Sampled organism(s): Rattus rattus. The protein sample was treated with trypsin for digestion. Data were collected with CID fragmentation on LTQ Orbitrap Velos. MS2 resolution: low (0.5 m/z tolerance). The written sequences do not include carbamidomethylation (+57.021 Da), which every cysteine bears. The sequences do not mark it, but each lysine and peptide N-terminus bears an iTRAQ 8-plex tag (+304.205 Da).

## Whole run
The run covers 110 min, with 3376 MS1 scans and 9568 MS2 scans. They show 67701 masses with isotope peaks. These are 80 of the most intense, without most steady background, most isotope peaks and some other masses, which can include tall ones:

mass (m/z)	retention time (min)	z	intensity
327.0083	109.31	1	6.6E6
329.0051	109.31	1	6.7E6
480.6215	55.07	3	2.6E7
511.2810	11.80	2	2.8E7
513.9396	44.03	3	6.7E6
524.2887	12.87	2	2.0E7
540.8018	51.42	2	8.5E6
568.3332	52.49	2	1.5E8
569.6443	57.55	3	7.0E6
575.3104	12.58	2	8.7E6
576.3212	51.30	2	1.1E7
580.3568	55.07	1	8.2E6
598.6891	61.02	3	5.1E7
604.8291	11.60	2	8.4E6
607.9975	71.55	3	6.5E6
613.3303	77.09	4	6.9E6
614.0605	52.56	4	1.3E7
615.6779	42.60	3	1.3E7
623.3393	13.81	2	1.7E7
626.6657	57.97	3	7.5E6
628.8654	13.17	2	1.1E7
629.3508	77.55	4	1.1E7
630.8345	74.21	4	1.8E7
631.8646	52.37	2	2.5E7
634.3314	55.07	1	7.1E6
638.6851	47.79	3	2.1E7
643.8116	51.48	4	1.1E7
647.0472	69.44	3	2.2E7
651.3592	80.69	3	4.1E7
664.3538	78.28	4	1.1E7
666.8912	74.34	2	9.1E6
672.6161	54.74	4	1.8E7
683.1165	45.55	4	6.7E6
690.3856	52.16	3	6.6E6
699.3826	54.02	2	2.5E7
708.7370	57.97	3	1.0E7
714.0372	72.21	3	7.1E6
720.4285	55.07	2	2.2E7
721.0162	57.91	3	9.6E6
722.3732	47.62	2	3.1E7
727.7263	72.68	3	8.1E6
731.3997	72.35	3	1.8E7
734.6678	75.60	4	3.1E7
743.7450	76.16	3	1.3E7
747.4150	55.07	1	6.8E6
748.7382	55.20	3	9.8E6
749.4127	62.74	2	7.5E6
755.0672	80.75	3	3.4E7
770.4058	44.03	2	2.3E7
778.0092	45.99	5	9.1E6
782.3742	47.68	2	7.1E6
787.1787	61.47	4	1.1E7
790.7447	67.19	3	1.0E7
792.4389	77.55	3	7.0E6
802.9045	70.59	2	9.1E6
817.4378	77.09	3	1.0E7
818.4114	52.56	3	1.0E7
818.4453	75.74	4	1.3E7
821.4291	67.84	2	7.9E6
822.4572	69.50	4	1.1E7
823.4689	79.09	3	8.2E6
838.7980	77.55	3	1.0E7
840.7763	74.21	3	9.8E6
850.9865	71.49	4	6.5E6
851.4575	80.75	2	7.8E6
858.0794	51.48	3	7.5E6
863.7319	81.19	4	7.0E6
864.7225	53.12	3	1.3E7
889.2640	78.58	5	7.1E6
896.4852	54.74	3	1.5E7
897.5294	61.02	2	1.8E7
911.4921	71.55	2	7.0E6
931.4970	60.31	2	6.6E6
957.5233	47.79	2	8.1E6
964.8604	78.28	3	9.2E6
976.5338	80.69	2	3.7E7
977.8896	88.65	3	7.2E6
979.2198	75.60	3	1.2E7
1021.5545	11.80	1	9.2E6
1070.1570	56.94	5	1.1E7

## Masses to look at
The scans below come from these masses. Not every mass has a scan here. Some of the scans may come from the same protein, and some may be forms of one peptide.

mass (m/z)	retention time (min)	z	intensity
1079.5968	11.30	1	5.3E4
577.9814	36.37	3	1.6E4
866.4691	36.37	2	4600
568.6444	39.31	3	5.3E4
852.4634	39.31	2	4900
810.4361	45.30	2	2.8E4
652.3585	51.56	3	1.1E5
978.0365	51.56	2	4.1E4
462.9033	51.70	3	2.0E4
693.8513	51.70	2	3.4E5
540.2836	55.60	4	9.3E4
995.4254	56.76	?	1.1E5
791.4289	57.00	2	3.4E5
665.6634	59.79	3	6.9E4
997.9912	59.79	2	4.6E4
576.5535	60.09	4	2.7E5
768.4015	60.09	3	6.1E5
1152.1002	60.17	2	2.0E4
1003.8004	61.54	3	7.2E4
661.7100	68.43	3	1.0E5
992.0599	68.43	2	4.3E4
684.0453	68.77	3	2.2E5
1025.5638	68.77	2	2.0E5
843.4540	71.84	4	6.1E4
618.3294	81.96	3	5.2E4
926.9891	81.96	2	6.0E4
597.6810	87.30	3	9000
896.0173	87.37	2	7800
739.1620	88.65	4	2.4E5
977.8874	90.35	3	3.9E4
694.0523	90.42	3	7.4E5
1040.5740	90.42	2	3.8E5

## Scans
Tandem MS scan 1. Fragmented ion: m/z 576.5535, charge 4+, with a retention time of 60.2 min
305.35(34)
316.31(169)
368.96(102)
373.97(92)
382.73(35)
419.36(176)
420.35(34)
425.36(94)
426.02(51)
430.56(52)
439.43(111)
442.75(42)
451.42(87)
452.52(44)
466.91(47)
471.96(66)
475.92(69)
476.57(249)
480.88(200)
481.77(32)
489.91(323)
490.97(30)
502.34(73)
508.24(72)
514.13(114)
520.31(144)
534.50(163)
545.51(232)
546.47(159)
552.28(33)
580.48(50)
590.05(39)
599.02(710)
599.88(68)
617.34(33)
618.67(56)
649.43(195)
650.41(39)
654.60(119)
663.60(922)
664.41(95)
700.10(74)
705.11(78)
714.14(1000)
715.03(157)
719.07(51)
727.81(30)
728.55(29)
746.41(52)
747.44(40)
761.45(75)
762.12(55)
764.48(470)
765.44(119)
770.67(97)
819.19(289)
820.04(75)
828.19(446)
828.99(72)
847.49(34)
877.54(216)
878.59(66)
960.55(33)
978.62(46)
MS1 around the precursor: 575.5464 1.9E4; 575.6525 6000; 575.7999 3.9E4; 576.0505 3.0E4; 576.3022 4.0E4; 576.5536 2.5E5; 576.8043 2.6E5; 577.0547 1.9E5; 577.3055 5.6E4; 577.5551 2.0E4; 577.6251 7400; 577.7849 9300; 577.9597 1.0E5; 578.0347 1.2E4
Annotated peaks: y1 = 451.42, y2 = 580.48, y3^2+ = 368.96, y4^2+ = 425.36, y5^2+ = 534.50, y6^2+ = 599.02, y7^2+ = 663.60, y8^2+ = 714.14, y8^3+ = 476.57, y9^2+ = 770.67, y9^3+ = 514.13, y10^2+ = 828.19, b1 = 419.36, b2 = 520.31, b3 = 649.43, b4 = 764.48, b5 = 877.54, b5^2+ = 439.43, b6 = 978.62, b6^2+ = 489.91, y7-18^2+ = 654.60, y10-18^2+ = 819.19, b2-18 = 502.34, b4-18 = 746.41, b6-18 = 960.55, b6-18^2+ = 480.88, b7-18^2+ = 545.51, b1 isotope = 420.35, b3 isotope = 650.41, b4 isotope = 765.44, b5 isotope = 878.59
Leading candidate: NTEDLTEEW[Dioxidation]LREK (confidence 90%)
Protein: Glia maturation factor beta (Gmfb, Q63228, Rattus norvegicus)

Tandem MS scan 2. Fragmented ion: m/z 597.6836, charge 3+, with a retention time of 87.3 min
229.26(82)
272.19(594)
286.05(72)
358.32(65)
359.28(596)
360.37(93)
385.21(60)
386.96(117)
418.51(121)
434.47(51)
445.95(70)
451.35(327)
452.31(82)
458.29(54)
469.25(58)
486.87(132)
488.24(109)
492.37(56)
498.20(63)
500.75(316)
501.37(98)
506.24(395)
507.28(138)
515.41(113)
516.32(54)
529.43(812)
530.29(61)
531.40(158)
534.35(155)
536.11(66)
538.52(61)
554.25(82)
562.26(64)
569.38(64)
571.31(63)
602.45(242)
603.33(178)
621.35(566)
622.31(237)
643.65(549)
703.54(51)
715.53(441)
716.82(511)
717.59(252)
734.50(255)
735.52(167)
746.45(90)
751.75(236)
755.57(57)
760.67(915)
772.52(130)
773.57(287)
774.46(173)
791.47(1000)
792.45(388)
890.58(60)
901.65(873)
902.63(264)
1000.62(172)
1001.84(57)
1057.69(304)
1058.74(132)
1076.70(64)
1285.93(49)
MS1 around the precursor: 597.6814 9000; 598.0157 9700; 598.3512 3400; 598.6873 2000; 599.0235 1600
Annotated peaks: y2 = 272.19, y3 = 359.28, y4 = 506.24, y5 = 621.35, y6 = 734.50, y7 = 791.47, y8 = 890.58, y8^2+ = 445.95, y10 = 1076.70, b2 = 531.40, b3 = 602.45, b4 = 715.53, b4^2+ = 358.32, b5 = 772.52, b6 = 901.65, b6^2+ = 451.35, b7 = 1000.62, b7^2+ = 500.75, b8 = 1057.69, b8^2+ = 529.43, b10 = 1285.93, b10^2+ = 643.65, b11^2+ = 716.82, b12^2+ = 760.67, y4-18 = 488.24, b5-17 = 755.57, b12-18^2+ = 751.75, y3 isotope = 360.37, y4 isotope = 507.28, y5 isotope = 622.31, y7 isotope = 792.45, b6 isotope = 902.63, b8 isotope = 1058.74
Leading candidate: LLAIGEVGLDFSPR (confidence 99%)
Protein: TatD DNase domain containing 3 (Tatdn3, M0R5U3, Rattus norvegicus)

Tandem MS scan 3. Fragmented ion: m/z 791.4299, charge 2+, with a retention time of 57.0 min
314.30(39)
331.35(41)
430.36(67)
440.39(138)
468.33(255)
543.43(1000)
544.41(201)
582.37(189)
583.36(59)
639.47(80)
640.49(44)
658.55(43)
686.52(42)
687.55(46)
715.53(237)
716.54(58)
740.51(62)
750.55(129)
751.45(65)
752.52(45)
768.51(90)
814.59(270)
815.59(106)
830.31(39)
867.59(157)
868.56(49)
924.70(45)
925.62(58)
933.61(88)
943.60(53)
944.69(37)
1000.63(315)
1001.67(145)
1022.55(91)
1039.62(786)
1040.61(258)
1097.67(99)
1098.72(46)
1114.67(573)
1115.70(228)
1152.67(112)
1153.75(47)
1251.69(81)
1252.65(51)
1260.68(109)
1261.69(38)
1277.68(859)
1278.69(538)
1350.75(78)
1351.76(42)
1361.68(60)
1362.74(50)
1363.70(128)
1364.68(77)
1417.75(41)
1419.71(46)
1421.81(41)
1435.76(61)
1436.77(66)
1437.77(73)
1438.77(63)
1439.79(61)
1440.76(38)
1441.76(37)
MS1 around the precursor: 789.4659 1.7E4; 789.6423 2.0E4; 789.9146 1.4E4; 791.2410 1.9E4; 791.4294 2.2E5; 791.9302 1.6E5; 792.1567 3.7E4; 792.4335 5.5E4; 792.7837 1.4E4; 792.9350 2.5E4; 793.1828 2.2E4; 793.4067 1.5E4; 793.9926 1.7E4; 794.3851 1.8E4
Annotated peaks: y3 = 331.35, y4 = 430.36, y5 = 543.43, y6 = 658.55, y7 = 715.53, y8 = 814.59, y9 = 943.60, y10 = 1000.63, y11 = 1114.67, b1 = 468.33, b2 = 582.37, b3 = 639.47, b4 = 768.51, b5 = 867.59, b6 = 924.70, b7 = 1039.62, b8 = 1152.67, b9 = 1251.69, b10 = 1350.75, y3-17 = 314.30, y9-18 = 925.62, y11-17 = 1097.67, b4-18 = 750.55, b7-17 = 1022.55, a1 = 440.39, a4 = 740.51, y5 isotope = 544.41, b2 isotope = 583.36, y7 isotope = 716.54, y8 isotope = 815.59, b5 isotope = 868.56, y9 isotope = 944.69, y10 isotope = 1001.67, b7 isotope = 1040.61, y11-17 isotope = 1098.72, y11 isotope = 1115.70, b8 isotope = 1153.75, b9 isotope = 1252.65, b10 isotope = 1351.76
Leading candidate: YNGEVGDIVVGR (confidence 99%)
Protein: Exosome complex component RRP4 (Exosc2, A6JU28, Rattus norvegicus)

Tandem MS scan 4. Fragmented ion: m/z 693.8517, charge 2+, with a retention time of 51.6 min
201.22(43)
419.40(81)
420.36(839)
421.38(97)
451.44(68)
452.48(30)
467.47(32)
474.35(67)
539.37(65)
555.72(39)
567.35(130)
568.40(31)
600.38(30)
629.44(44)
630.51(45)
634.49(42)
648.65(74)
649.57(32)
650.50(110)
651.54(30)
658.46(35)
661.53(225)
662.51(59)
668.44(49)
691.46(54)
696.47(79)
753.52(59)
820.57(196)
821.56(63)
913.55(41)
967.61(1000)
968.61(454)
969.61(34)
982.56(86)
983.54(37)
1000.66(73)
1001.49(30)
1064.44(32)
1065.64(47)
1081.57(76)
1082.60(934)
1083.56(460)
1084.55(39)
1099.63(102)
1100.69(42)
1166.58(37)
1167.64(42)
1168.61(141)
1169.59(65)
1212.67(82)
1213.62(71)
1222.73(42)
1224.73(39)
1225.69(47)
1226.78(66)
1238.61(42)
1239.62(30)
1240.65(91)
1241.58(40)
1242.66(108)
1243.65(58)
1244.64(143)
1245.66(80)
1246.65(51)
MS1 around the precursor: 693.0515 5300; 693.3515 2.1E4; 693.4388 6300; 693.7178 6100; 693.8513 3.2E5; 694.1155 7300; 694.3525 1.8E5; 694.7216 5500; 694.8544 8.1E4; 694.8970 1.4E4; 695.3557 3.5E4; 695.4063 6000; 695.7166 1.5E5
Annotated peaks: y4 = 474.35, y5 = 634.49, y6 = 691.46, y7 = 820.57, y8 = 967.61, b1 = 420.36, b2 = 567.35, b3 = 696.47, b4 = 753.52, b5 = 913.55, b6 = 1000.66, b7 = 1099.63, b8 = 1212.67, b6-18 = 982.56, b7-18 = 1081.57, a2 = 539.37, a3 = 668.44, b1 isotope = 421.38, b2 isotope = 568.40, y7 isotope = 821.56, y8 isotope = 968.61, b6-18 isotope = 983.54, b6 isotope = 1001.49, b7 isotope = 1100.69, b8 isotope = 1213.62
Leading candidate: DFEGCSVLR (confidence 99%)
Protein: Tyrosine-protein phosphatase non-receptor type 23 (Ptpn23, F1M951, Rattus norvegicus)

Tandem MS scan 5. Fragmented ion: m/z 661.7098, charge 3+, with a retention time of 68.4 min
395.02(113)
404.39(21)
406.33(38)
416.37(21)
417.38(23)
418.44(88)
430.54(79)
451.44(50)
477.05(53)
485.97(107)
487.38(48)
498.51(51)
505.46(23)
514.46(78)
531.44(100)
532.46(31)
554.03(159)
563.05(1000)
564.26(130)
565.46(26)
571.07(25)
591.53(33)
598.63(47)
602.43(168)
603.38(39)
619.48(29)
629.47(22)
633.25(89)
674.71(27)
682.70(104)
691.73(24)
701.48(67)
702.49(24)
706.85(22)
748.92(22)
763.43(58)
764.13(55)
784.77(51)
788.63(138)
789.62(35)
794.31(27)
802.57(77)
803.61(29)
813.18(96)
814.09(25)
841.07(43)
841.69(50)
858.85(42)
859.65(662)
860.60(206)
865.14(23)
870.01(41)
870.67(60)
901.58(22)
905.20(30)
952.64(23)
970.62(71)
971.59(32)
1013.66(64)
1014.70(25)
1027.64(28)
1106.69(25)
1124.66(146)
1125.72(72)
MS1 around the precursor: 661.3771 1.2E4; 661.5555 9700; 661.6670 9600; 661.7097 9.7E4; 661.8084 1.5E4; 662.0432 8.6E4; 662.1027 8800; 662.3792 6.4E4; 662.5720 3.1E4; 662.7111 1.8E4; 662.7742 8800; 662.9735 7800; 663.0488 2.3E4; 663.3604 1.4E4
Annotated peaks: y3 = 416.37, y4 = 487.38, y5 = 602.43, y6 = 701.48, y7 = 802.57, y9 = 970.62, y9^2+ = 485.97, y10 = 1027.64, y11 = 1124.66, y11^2+ = 563.05, b1 = 418.44, b2 = 531.44, b4 = 788.63, b4^2+ = 395.02, b5 = 859.65, b7 = 1013.66, b14^2+ = 841.07, y11-18^2+ = 554.03, b10-18^2+ = 633.25, b11-18^2+ = 682.70, b2 isotope = 532.46, y5 isotope = 603.38, y6 isotope = 702.49, b4 isotope = 789.62, y7 isotope = 803.61, b5 isotope = 860.60, y9 isotope = 971.59, b7 isotope = 1014.70, y11 isotope = 1125.72
Leading candidate: LLQEAPGPATVDALQR (confidence 99%)
Protein: Adaptor related protein complex 5 subunit zeta 1 (AABR07035428.2, A0ABK0LWU2, Rattus norvegicus)

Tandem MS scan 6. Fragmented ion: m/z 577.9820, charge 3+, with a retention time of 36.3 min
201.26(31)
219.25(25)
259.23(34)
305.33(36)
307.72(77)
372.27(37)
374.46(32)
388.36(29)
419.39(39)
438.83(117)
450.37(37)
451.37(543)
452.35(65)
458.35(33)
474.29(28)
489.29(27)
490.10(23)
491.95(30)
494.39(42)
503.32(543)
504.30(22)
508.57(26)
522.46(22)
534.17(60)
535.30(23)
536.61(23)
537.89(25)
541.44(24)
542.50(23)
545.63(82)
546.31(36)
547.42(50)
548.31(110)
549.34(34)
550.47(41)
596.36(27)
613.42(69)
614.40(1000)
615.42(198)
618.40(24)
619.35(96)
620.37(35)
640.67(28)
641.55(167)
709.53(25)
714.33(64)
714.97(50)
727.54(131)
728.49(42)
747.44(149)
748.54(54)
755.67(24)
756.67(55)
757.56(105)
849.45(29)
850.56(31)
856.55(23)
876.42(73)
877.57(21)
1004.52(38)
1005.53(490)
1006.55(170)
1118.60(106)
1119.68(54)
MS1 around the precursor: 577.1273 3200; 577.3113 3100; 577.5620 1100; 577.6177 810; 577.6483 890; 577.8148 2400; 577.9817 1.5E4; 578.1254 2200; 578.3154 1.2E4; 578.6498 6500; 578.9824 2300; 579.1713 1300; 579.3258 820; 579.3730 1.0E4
Annotated peaks: y1 = 451.37, y2 = 614.40, y2^2+ = 307.72, y3 = 727.54, y4 = 856.55, b1 = 419.39, b2 = 548.31, b3 = 619.35, b4 = 747.44, b5 = 876.42, b5^2+ = 438.83, b6 = 1005.53, b6^2+ = 503.32, b7 = 1118.60, b8^2+ = 641.55, y2-18 = 596.36, y3-18 = 709.53, y1 isotope = 452.35, b2 isotope = 549.34, y2 isotope = 615.42, b3 isotope = 620.37, y3 isotope = 728.49, b4 isotope = 748.54, b5 isotope = 877.57, b6 isotope = 1006.55, b7 isotope = 1119.68
Leading candidate: NEAQEEIYK (confidence 99%)
Protein: Nucleolar GTP-binding protein 2 (Gnl2, F7ENI9, Rattus norvegicus)

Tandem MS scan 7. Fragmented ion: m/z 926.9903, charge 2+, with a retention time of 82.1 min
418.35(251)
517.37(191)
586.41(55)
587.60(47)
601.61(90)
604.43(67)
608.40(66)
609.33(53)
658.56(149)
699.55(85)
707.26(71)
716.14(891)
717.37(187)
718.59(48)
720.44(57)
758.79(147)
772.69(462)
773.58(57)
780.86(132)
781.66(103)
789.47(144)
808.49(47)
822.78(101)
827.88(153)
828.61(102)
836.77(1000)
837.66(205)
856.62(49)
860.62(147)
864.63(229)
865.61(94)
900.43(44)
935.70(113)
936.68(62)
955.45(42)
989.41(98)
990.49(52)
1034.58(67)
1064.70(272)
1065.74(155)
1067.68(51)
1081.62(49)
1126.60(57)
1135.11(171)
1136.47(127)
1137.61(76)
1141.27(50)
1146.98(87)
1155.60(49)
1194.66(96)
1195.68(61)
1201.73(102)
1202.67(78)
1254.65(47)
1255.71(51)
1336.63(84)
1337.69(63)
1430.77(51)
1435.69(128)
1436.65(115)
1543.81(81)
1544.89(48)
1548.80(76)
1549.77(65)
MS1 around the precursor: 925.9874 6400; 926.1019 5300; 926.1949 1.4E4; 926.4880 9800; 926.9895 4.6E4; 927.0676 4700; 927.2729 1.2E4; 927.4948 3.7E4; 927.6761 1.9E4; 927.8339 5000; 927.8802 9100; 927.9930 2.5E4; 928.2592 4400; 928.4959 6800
Annotated peaks: y6 = 789.47, y8 = 989.41, y9 = 1136.47, y11 = 1336.63, y12 = 1435.69, b1 = 418.35, b2 = 517.37, b3 = 604.43, b5 = 864.63, b6 = 935.70, b7 = 1064.70, b8 = 1201.73, b8^2+ = 601.61, b9^2+ = 658.56, b10 = 1430.77, b10^2+ = 716.14, b11 = 1543.81, b11^2+ = 772.69, b12^2+ = 836.77, y7-18 = 900.43, b3-18 = 586.41, b4-18 = 699.55, b5 isotope = 865.61, b6 isotope = 936.68, y8 isotope = 990.49, b7 isotope = 1065.74, y9 isotope = 1137.61, b8 isotope = 1202.67, y11 isotope = 1337.69, y12 isotope = 1436.65, b11 isotope = 1544.89
Leading candidate: IVSLFAEHNDLQY (confidence 99%)
Protein: Eukaryotic translation initiation factor 2 subunit 3, X-linked (Eif2s3, P81795, Rattus norvegicus) (or a close relative)

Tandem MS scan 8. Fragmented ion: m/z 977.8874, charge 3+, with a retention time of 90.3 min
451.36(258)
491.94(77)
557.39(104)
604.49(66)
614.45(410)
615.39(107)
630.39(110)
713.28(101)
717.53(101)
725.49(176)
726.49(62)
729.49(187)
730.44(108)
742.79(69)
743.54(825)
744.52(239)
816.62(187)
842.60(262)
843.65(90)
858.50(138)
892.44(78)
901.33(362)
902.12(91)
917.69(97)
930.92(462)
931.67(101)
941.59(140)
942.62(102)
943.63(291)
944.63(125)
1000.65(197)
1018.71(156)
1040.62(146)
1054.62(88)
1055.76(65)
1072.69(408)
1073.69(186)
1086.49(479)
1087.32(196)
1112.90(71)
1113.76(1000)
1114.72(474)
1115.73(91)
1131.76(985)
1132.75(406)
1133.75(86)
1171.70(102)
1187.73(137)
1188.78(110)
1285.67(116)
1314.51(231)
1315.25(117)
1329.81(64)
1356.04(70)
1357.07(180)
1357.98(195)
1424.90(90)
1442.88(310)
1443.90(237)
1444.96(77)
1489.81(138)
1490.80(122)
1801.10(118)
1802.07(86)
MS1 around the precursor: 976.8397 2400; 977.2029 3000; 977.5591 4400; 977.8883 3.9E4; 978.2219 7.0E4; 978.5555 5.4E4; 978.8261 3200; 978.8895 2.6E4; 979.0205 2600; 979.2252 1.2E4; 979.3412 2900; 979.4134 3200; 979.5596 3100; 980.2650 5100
Annotated peaks: y1 = 451.36, y2 = 614.45, y3 = 743.54, y4 = 842.60, y5 = 943.63, y6 = 1072.69, y7 = 1171.70, y8 = 1285.67, y10 = 1489.81, y13 = 1801.10, y13^2+ = 901.33, b3 = 604.49, b4 = 717.53, b5 = 816.62, b6 = 917.69, b7 = 1018.71, b8 = 1131.76, b10 = 1329.81, b11 = 1442.88, b15^2+ = 930.92, y3-18 = 725.49, y6-18 = 1054.62, b7-18 = 1000.65, b8-18 = 1113.76, b11-18 = 1424.90, b11-18^2+ = 713.28, b18-18^2+ = 1086.49, y2 isotope = 615.39, y3 isotope = 744.52, y4 isotope = 843.65, y5 isotope = 944.63, y6-18 isotope = 1055.76, y6 isotope = 1073.69, b8-18 isotope = 1114.72, b8 isotope = 1132.75, b11 isotope = 1443.90, y10 isotope = 1490.80, y13 isotope = 1802.07
Leading candidate: LGEIVTTIPTIGFNVETVEYK (confidence 99%)
Protein: ADP-ribosylation factor 1 (Arf1, P84079, Rattus norvegicus) (or a close relative)

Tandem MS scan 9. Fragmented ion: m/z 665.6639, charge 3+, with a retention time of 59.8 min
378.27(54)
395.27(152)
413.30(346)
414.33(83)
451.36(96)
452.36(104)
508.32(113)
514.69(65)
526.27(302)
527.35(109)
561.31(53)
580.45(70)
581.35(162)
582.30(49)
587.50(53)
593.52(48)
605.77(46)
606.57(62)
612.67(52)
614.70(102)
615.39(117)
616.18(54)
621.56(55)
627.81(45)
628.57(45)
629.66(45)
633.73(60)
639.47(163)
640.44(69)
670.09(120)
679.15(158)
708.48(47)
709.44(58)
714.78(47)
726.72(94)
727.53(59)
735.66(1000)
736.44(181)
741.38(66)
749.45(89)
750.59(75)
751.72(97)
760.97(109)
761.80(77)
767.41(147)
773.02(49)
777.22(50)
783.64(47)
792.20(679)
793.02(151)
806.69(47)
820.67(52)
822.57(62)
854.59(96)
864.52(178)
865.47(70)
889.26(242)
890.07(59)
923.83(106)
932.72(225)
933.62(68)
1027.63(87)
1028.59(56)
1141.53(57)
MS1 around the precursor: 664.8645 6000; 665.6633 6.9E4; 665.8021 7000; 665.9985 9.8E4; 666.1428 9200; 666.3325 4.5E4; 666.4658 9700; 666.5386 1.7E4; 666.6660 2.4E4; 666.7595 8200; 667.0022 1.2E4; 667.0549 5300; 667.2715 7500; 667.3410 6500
Annotated peaks: y4 = 413.30, y5 = 526.27, y6 = 639.47, y7 = 767.41, y8 = 854.59, b1 = 452.36, b2 = 581.35, b4 = 749.45, b5 = 864.52, b6 = 1027.63, b7 = 1141.53, b9^2+ = 679.15, b10^2+ = 735.66, b11^2+ = 792.20, b12^2+ = 820.67, b13^2+ = 889.26, b14^2+ = 932.72, y4-18 = 395.27, y5-18 = 508.32, b9-18^2+ = 670.09, y4 isotope = 414.33, y5 isotope = 527.35, b2 isotope = 582.30, y6 isotope = 640.44, b5 isotope = 865.47, b6 isotope = 1028.59
Leading candidate: M[Oxidation]EPADYNSQIIGHSL (confidence 99%)
Protein: Nuclear receptor subfamily 2 group C member 1 (Nr2c1, Q8VIJ4, Rattus norvegicus)

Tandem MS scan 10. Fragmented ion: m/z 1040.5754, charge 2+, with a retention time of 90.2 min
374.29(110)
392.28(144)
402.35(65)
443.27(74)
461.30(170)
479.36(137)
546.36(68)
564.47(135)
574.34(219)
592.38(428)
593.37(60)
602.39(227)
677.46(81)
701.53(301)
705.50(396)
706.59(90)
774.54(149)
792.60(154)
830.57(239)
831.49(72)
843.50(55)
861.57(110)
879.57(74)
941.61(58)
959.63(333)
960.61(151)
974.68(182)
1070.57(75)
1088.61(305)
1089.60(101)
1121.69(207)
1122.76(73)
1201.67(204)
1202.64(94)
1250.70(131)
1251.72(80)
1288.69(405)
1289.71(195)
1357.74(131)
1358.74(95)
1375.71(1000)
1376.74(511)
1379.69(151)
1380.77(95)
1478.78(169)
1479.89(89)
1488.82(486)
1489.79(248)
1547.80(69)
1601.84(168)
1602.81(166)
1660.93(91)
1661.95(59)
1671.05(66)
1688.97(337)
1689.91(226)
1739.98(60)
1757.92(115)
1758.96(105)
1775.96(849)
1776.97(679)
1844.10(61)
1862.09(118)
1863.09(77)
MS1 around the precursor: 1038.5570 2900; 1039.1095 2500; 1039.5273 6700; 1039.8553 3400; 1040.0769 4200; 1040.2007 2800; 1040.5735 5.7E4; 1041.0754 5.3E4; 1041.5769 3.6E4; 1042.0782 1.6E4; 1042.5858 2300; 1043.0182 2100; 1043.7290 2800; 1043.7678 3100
Annotated peaks: y3 = 402.35, y5 = 602.39, y6 = 701.53, y7 = 830.57, y8 = 959.63, y9 = 1088.61, y10 = 1201.67, y11 = 1288.69, y12 = 1375.71, y13 = 1488.82, y14 = 1601.84, y15 = 1688.97, b1 = 392.28, b2 = 479.36, b3 = 592.38, b4 = 705.50, b5 = 792.60, b6 = 879.57, b8 = 1121.69, b9 = 1250.70, b10 = 1379.69, b11 = 1478.78, y8-18 = 941.61, y9-18 = 1070.57, y12-18 = 1357.74, y15-18 = 1671.05, b2-18 = 461.30, b3-18 = 574.34, b5-18 = 774.54, b6-18 = 861.57, b7-18 = 974.68, b12-18 = 1547.80, b13-18 = 1660.93, a3 = 564.47, a4 = 677.46, b3 isotope = 593.37, b4 isotope = 706.59, y7 isotope = 831.49, y8 isotope = 960.61, y9 isotope = 1089.60, b8 isotope = 1122.76, y10 isotope = 1202.64, b9 isotope = 1251.72, y11 isotope = 1289.71, y12 isotope = 1376.74, b10 isotope = 1380.77, b11 isotope = 1479.89, y13 isotope = 1489.79, y14 isotope = 1602.81, y15 isotope = 1689.91
Leading candidate: SSLISSLEEEVSILNR (confidence 99%)
Protein: Nuclear mitotic apparatus protein 1 (Numa1, F1LW91, Rattus norvegicus)

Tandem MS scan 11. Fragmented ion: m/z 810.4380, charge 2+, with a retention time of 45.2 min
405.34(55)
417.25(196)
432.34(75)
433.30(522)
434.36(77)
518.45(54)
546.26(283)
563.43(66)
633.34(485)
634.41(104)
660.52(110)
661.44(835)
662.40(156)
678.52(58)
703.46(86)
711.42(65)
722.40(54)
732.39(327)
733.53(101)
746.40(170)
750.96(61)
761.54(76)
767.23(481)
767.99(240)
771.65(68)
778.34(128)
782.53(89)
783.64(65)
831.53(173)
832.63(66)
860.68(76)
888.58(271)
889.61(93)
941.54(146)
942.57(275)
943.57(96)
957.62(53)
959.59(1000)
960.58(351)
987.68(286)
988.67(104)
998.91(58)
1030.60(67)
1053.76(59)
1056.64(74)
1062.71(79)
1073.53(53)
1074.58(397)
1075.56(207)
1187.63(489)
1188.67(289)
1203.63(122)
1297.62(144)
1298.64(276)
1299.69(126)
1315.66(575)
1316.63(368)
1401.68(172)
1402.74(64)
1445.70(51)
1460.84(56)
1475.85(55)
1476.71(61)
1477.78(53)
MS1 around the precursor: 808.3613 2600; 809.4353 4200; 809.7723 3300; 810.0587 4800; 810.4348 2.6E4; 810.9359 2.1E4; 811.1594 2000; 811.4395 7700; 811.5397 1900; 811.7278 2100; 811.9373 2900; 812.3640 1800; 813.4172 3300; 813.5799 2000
Annotated peaks: y3 = 417.25, y4 = 546.26, y5 = 633.34, y6 = 732.39, y7 = 831.53, y8 = 959.59, y9 = 1074.58, y10 = 1187.63, b1 = 433.30, b3 = 661.44, b5 = 888.58, b6 = 987.68, b8 = 1203.63, b10 = 1445.70, y8-18 = 941.54, y8-17 = 942.57, a1 = 405.34, a2 = 518.45, a4 = 761.54, b1 isotope = 434.36, y5 isotope = 634.41, b3 isotope = 662.40, y6 isotope = 733.53, y7 isotope = 832.63, b5 isotope = 889.61, y8-17 isotope = 943.57, y8 isotope = 960.58, b6 isotope = 988.67, y9 isotope = 1075.56, y10 isotope = 1188.67
Leading candidate: QLDQVVSENQR (confidence 99%)
Protein: Cyclic AMP-dependent transcription factor ATF-6 alpha (Atf6, G3V909, Rattus norvegicus)

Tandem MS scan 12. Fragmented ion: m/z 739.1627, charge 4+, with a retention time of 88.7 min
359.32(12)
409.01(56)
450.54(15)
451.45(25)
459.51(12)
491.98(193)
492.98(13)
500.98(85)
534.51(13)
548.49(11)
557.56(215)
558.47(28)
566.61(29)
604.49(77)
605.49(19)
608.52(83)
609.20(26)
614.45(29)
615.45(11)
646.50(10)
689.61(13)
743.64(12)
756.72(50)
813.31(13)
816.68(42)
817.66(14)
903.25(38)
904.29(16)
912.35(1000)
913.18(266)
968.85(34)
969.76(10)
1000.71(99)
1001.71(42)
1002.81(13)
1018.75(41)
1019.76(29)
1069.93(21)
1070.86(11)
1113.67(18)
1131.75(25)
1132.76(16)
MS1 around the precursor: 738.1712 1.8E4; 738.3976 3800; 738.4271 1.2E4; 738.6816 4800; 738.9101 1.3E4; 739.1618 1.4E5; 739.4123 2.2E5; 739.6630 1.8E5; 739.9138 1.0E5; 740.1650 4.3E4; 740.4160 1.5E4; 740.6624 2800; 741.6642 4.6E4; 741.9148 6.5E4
Annotated peaks: y1 = 451.45, y2 = 614.45, y10^2+ = 756.72, y13^2+ = 912.35, y14^2+ = 968.85, y16^2+ = 1069.93, b3 = 604.49, b5 = 816.68, b7 = 1018.75, b8 = 1131.75, y13-18^2+ = 903.25, b7-18 = 1000.71, b8-18^2+ = 557.56, b3 isotope = 605.49, y2 isotope = 615.45, b5 isotope = 817.66, b7-18 isotope = 1001.71, b7 isotope = 1019.76, b8 isotope = 1132.76
Leading candidate: LGEIVTTIPTIGFNVETVEYK, carrying a sodium ion in place of a proton (+21.982 Da) at an undetermined site (confidence 40%)
Protein: ADP-ribosylation factor 1 (Arf1, P84079, Rattus norvegicus) (or a close relative), if the peptide is right

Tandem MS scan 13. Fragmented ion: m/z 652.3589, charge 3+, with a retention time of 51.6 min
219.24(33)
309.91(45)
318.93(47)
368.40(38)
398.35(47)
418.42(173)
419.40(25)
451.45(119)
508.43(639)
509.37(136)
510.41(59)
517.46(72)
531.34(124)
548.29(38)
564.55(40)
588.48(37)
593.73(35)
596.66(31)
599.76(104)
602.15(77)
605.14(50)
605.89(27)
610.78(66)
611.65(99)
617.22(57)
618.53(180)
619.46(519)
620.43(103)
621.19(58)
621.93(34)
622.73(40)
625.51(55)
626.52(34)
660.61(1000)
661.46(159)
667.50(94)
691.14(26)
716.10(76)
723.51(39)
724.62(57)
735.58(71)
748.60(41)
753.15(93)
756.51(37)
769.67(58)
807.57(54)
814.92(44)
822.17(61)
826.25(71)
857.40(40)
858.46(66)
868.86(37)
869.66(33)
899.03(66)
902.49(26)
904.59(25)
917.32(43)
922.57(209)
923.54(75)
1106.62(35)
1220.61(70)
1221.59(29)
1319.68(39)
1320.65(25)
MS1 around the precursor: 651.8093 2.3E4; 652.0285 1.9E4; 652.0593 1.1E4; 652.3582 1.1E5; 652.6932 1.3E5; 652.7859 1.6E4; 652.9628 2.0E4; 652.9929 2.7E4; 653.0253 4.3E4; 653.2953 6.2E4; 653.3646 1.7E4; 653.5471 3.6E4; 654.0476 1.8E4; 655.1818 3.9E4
Annotated peaks: y1 = 451.45, y2 = 508.43, y3^2+ = 318.93, y4 = 735.58, y4^2+ = 368.40, y7^2+ = 517.46, y11^2+ = 769.67, b1 = 418.42, b2 = 531.34, b4 = 807.57, b5 = 922.57, b7 = 1106.62, b8 = 1220.61, b9 = 1319.68, b10^2+ = 724.62, b11^2+ = 753.15, y3-18 = 618.53, y3-17 = 619.46, b5-18 = 904.59, b9^2+ or b3 = 660.61, b1 isotope = 419.40, y2 isotope = 509.37, y3-17 isotope = 620.43, b5 isotope = 923.54, b8 isotope = 1221.59, b9 isotope = 1320.65
Leading candidate: ILEM[Oxidation]DPSNVQGK (confidence 99%)
Protein: Protein O-mannosyl-transferase TMTC3 (Tmtc3, A6IG92, Rattus norvegicus)

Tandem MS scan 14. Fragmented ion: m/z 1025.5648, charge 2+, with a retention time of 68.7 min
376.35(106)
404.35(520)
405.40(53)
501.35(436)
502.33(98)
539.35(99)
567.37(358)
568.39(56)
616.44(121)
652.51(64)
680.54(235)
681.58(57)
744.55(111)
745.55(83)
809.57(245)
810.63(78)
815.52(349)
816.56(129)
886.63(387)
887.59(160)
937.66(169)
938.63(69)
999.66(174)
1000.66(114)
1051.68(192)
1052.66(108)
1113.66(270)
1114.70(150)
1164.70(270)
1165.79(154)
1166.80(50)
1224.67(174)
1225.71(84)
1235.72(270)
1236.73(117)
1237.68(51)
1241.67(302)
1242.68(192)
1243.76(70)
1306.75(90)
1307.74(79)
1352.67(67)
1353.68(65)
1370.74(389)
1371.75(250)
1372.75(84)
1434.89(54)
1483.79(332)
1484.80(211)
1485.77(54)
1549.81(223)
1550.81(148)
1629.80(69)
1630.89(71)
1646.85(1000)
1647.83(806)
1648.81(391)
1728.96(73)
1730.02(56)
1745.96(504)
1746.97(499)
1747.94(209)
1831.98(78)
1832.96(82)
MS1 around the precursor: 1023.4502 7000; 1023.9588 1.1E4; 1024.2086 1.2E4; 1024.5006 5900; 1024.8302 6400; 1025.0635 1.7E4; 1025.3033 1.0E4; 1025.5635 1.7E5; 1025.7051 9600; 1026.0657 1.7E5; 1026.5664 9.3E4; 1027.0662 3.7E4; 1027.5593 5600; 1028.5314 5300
Annotated peaks: y4 = 501.35, y5 = 616.44, y6 = 744.55, y7 = 815.52, y8 = 886.63, y9 = 999.66, y10 = 1113.66, y11 = 1241.67, y12 = 1370.74, y13 = 1483.79, y14 = 1646.85, b1 = 404.35, b2 = 567.37, b3 = 680.54, b4 = 809.57, b5 = 937.66, b6 = 1051.68, b7 = 1164.70, b8 = 1235.72, b9 = 1306.75, b10 = 1434.89, b11 = 1549.81, y11-17 = 1224.67, y12-18 = 1352.67, y14-17 = 1629.80, b13-17 = 1745.96, a1 = 376.35, a2 = 539.35, a3 = 652.51, b1 isotope = 405.40, y4 isotope = 502.33, b2 isotope = 568.39, b3 isotope = 681.58, b4 isotope = 810.63, y7 isotope = 816.56, y8 isotope = 887.59, b5 isotope = 938.63, y9 isotope = 1000.66, b6 isotope = 1052.66, y10 isotope = 1114.70, b7 isotope = 1165.79, y11-17 isotope = 1225.71, b8 isotope = 1236.73, y11 isotope = 1242.68, b9 isotope = 1307.74, y12 isotope = 1371.75, y13 isotope = 1484.80, b11 isotope = 1550.81, y14-17 isotope = 1630.89, y14 isotope = 1647.83, b13-17 isotope = 1746.97
Leading candidate: VYLEQNLAAQDNVLR (confidence 99%)
Protein: Tyrosine-protein phosphatase non-receptor type 23 (Ptpn23, F1M951, Rattus norvegicus)

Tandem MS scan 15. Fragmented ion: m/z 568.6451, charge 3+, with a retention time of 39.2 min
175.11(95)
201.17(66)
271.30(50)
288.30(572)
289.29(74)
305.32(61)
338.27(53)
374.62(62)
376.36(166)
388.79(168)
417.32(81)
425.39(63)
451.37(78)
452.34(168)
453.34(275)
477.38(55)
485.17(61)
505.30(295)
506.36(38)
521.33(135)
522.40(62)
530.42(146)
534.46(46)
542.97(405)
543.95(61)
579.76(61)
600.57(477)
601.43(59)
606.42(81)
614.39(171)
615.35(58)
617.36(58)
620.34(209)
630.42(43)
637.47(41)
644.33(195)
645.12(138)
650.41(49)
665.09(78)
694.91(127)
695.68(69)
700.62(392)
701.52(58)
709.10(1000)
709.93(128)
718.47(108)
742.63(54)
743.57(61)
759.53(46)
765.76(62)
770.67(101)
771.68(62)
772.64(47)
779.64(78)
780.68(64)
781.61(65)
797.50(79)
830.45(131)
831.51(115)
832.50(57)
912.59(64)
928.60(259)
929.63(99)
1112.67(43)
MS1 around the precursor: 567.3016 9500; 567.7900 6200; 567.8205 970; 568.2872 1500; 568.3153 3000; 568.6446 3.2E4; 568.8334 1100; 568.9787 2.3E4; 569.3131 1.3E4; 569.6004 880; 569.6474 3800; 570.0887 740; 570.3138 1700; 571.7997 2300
Annotated peaks: y1 = 175.11, y2 = 288.30, y3 = 417.32, y5 = 617.36, y6 = 718.47, y8 = 928.60, y9^2+ = 542.97, y10^2+ = 600.57, y11^2+ = 665.09, b1 = 376.36, b2 = 505.30, b3 = 620.34, b4^2+ = 388.79, b9^2+ = 644.33, b10^2+ = 709.10, y2-17 = 271.30, b4-17 = 759.53, a2 = 477.38, b2 isotope = 506.36, y8 isotope = 929.63
Leading candidate: AEDRPLTAEELR (confidence 99%)
Protein: Protein SPT2 homolog (Spty2d1, A0A8I6AF29, Rattus norvegicus)

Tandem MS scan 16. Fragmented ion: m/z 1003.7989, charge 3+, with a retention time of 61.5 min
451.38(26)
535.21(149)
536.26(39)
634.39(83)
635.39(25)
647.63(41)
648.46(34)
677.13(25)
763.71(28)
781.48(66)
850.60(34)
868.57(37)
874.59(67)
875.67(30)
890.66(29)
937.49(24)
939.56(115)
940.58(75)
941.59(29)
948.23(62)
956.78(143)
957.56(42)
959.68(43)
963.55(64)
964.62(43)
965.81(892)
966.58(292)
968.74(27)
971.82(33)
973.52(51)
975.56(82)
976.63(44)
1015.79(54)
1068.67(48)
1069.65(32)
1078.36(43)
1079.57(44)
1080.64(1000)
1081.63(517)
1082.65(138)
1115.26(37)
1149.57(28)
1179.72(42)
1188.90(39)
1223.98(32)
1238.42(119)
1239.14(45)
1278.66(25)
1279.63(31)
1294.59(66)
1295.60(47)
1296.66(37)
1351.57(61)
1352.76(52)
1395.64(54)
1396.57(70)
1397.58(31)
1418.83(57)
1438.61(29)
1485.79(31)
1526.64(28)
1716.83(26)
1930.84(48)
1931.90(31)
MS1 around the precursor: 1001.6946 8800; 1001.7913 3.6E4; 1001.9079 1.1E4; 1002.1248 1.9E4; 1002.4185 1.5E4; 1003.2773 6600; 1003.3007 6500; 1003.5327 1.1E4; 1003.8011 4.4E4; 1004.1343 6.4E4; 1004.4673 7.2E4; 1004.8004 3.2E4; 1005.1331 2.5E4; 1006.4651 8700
Annotated peaks: y4 = 535.21, y5 = 634.39, y6 = 781.48, y8 = 939.56, y9 = 1068.67, y11 = 1294.59, y12 = 1351.57, y13 = 1438.61, y18^2+ = 965.81, b5 = 868.57, b7 = 1080.64, b16^2+ = 971.82, b19^2+ = 1115.26, b20^2+ = 1188.90, b21^2+ = 1238.42, b6-18 = 963.55, y18-18^2+ or y18-17^2+ = 956.78, y4 isotope = 536.26, y5 isotope = 635.39, y8 isotope = 940.58, y9 isotope = 1069.65, b7 isotope = 1081.63, y11 isotope = 1295.60, y12 isotope = 1352.76
Leading candidate: QCSSTLVPGSYSSGPEEGTFVCAER (confidence 90%)
Protein: MICAL-like protein 1 (Micall1, D3ZQL6, Rattus norvegicus)

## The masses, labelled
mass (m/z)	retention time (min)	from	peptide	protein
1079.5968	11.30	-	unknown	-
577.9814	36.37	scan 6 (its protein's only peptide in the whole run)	NEAQEEIYK	Gnl2 (rests on one peptide)
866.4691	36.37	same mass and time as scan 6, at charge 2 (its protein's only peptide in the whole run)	NEAQEEIYK	Gnl2 (rests on one peptide)
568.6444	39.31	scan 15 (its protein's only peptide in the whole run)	AEDRPLTAEELR	Spty2d1 (rests on one peptide)
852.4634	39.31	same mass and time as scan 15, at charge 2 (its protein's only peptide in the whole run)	AEDRPLTAEELR	Spty2d1 (rests on one peptide)
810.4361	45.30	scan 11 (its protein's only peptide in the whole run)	QLDQVVSENQR	Atf6 (rests on one peptide)
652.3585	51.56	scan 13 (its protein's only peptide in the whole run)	ILEM[Oxidation]DPSNVQGK	Tmtc3 (rests on one peptide)
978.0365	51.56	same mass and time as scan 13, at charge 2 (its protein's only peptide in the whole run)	ILEM[Oxidation]DPSNVQGK	Tmtc3 (rests on one peptide)
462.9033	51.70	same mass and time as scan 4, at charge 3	DFEGCSVLR	Ptpn23
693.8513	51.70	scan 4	DFEGCSVLR	Ptpn23
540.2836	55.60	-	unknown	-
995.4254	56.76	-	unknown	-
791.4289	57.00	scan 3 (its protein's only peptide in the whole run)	YNGEVGDIVVGR	Exosc2 (rests on one peptide)
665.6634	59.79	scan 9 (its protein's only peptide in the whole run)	M[Oxidation]EPADYNSQIIGHSL	Nr2c1 (rests on one peptide)
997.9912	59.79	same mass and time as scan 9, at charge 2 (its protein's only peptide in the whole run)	M[Oxidation]EPADYNSQIIGHSL	Nr2c1 (rests on one peptide)
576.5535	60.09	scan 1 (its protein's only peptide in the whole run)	NTEDLTEEW[Dioxidation]LREK	Gmfb (rests on one peptide)
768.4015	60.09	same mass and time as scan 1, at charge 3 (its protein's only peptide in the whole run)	NTEDLTEEW[Dioxidation]LREK	Gmfb (rests on one peptide)
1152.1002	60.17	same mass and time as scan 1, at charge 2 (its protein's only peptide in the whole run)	NTEDLTEEW[Dioxidation]LREK	Gmfb (rests on one peptide)
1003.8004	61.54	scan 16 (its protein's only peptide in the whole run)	QCSSTLVPGSYSSGPEEGTFVCAER	Micall1 (rests on one peptide)
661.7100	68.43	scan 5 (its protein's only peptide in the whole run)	LLQEAPGPATVDALQR	Adaptor related protein complex 5 subunit zeta 1 (A0ABK0LWU2) (rests on one peptide)
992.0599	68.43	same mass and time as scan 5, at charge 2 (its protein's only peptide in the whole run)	LLQEAPGPATVDALQR	Adaptor related protein complex 5 subunit zeta 1 (A0ABK0LWU2) (rests on one peptide)
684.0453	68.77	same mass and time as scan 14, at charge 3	VYLEQNLAAQDNVLR	Ptpn23
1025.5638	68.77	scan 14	VYLEQNLAAQDNVLR	Ptpn23
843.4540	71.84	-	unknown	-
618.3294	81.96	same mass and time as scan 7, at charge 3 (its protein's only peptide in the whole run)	IVSLFAEHNDLQY	Eif2s3 (or a close relative) (rests on one peptide)
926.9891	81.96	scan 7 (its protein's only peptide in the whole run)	IVSLFAEHNDLQY	Eif2s3 (or a close relative) (rests on one peptide)
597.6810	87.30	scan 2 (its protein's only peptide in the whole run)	LLAIGEVGLDFSPR	Tatdn3 (rests on one peptide)
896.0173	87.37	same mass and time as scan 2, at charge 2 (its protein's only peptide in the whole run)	LLAIGEVGLDFSPR	Tatdn3 (rests on one peptide)
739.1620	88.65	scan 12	LGEIVTTIPTIGFNVETVEYK, carrying a sodium ion in place of a proton (+21.982 Da) at an undetermined site (only a guess)	Arf1 (or a close relative), if the peptide is right
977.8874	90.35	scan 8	LGEIVTTIPTIGFNVETVEYK	Arf1 (or a close relative)
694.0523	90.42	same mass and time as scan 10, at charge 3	SSLISSLEEEVSILNR	Numa1
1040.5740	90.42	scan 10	SSLISSLEEEVSILNR	Numa1

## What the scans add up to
- Scans 4 and 14: 2 peptides of Tyrosine-protein phosphatase non-receptor type 23 (Ptpn23, F1M951, Rattus norvegicus). These scans cover residues 61-69 and 616-630 of its 1666 residues.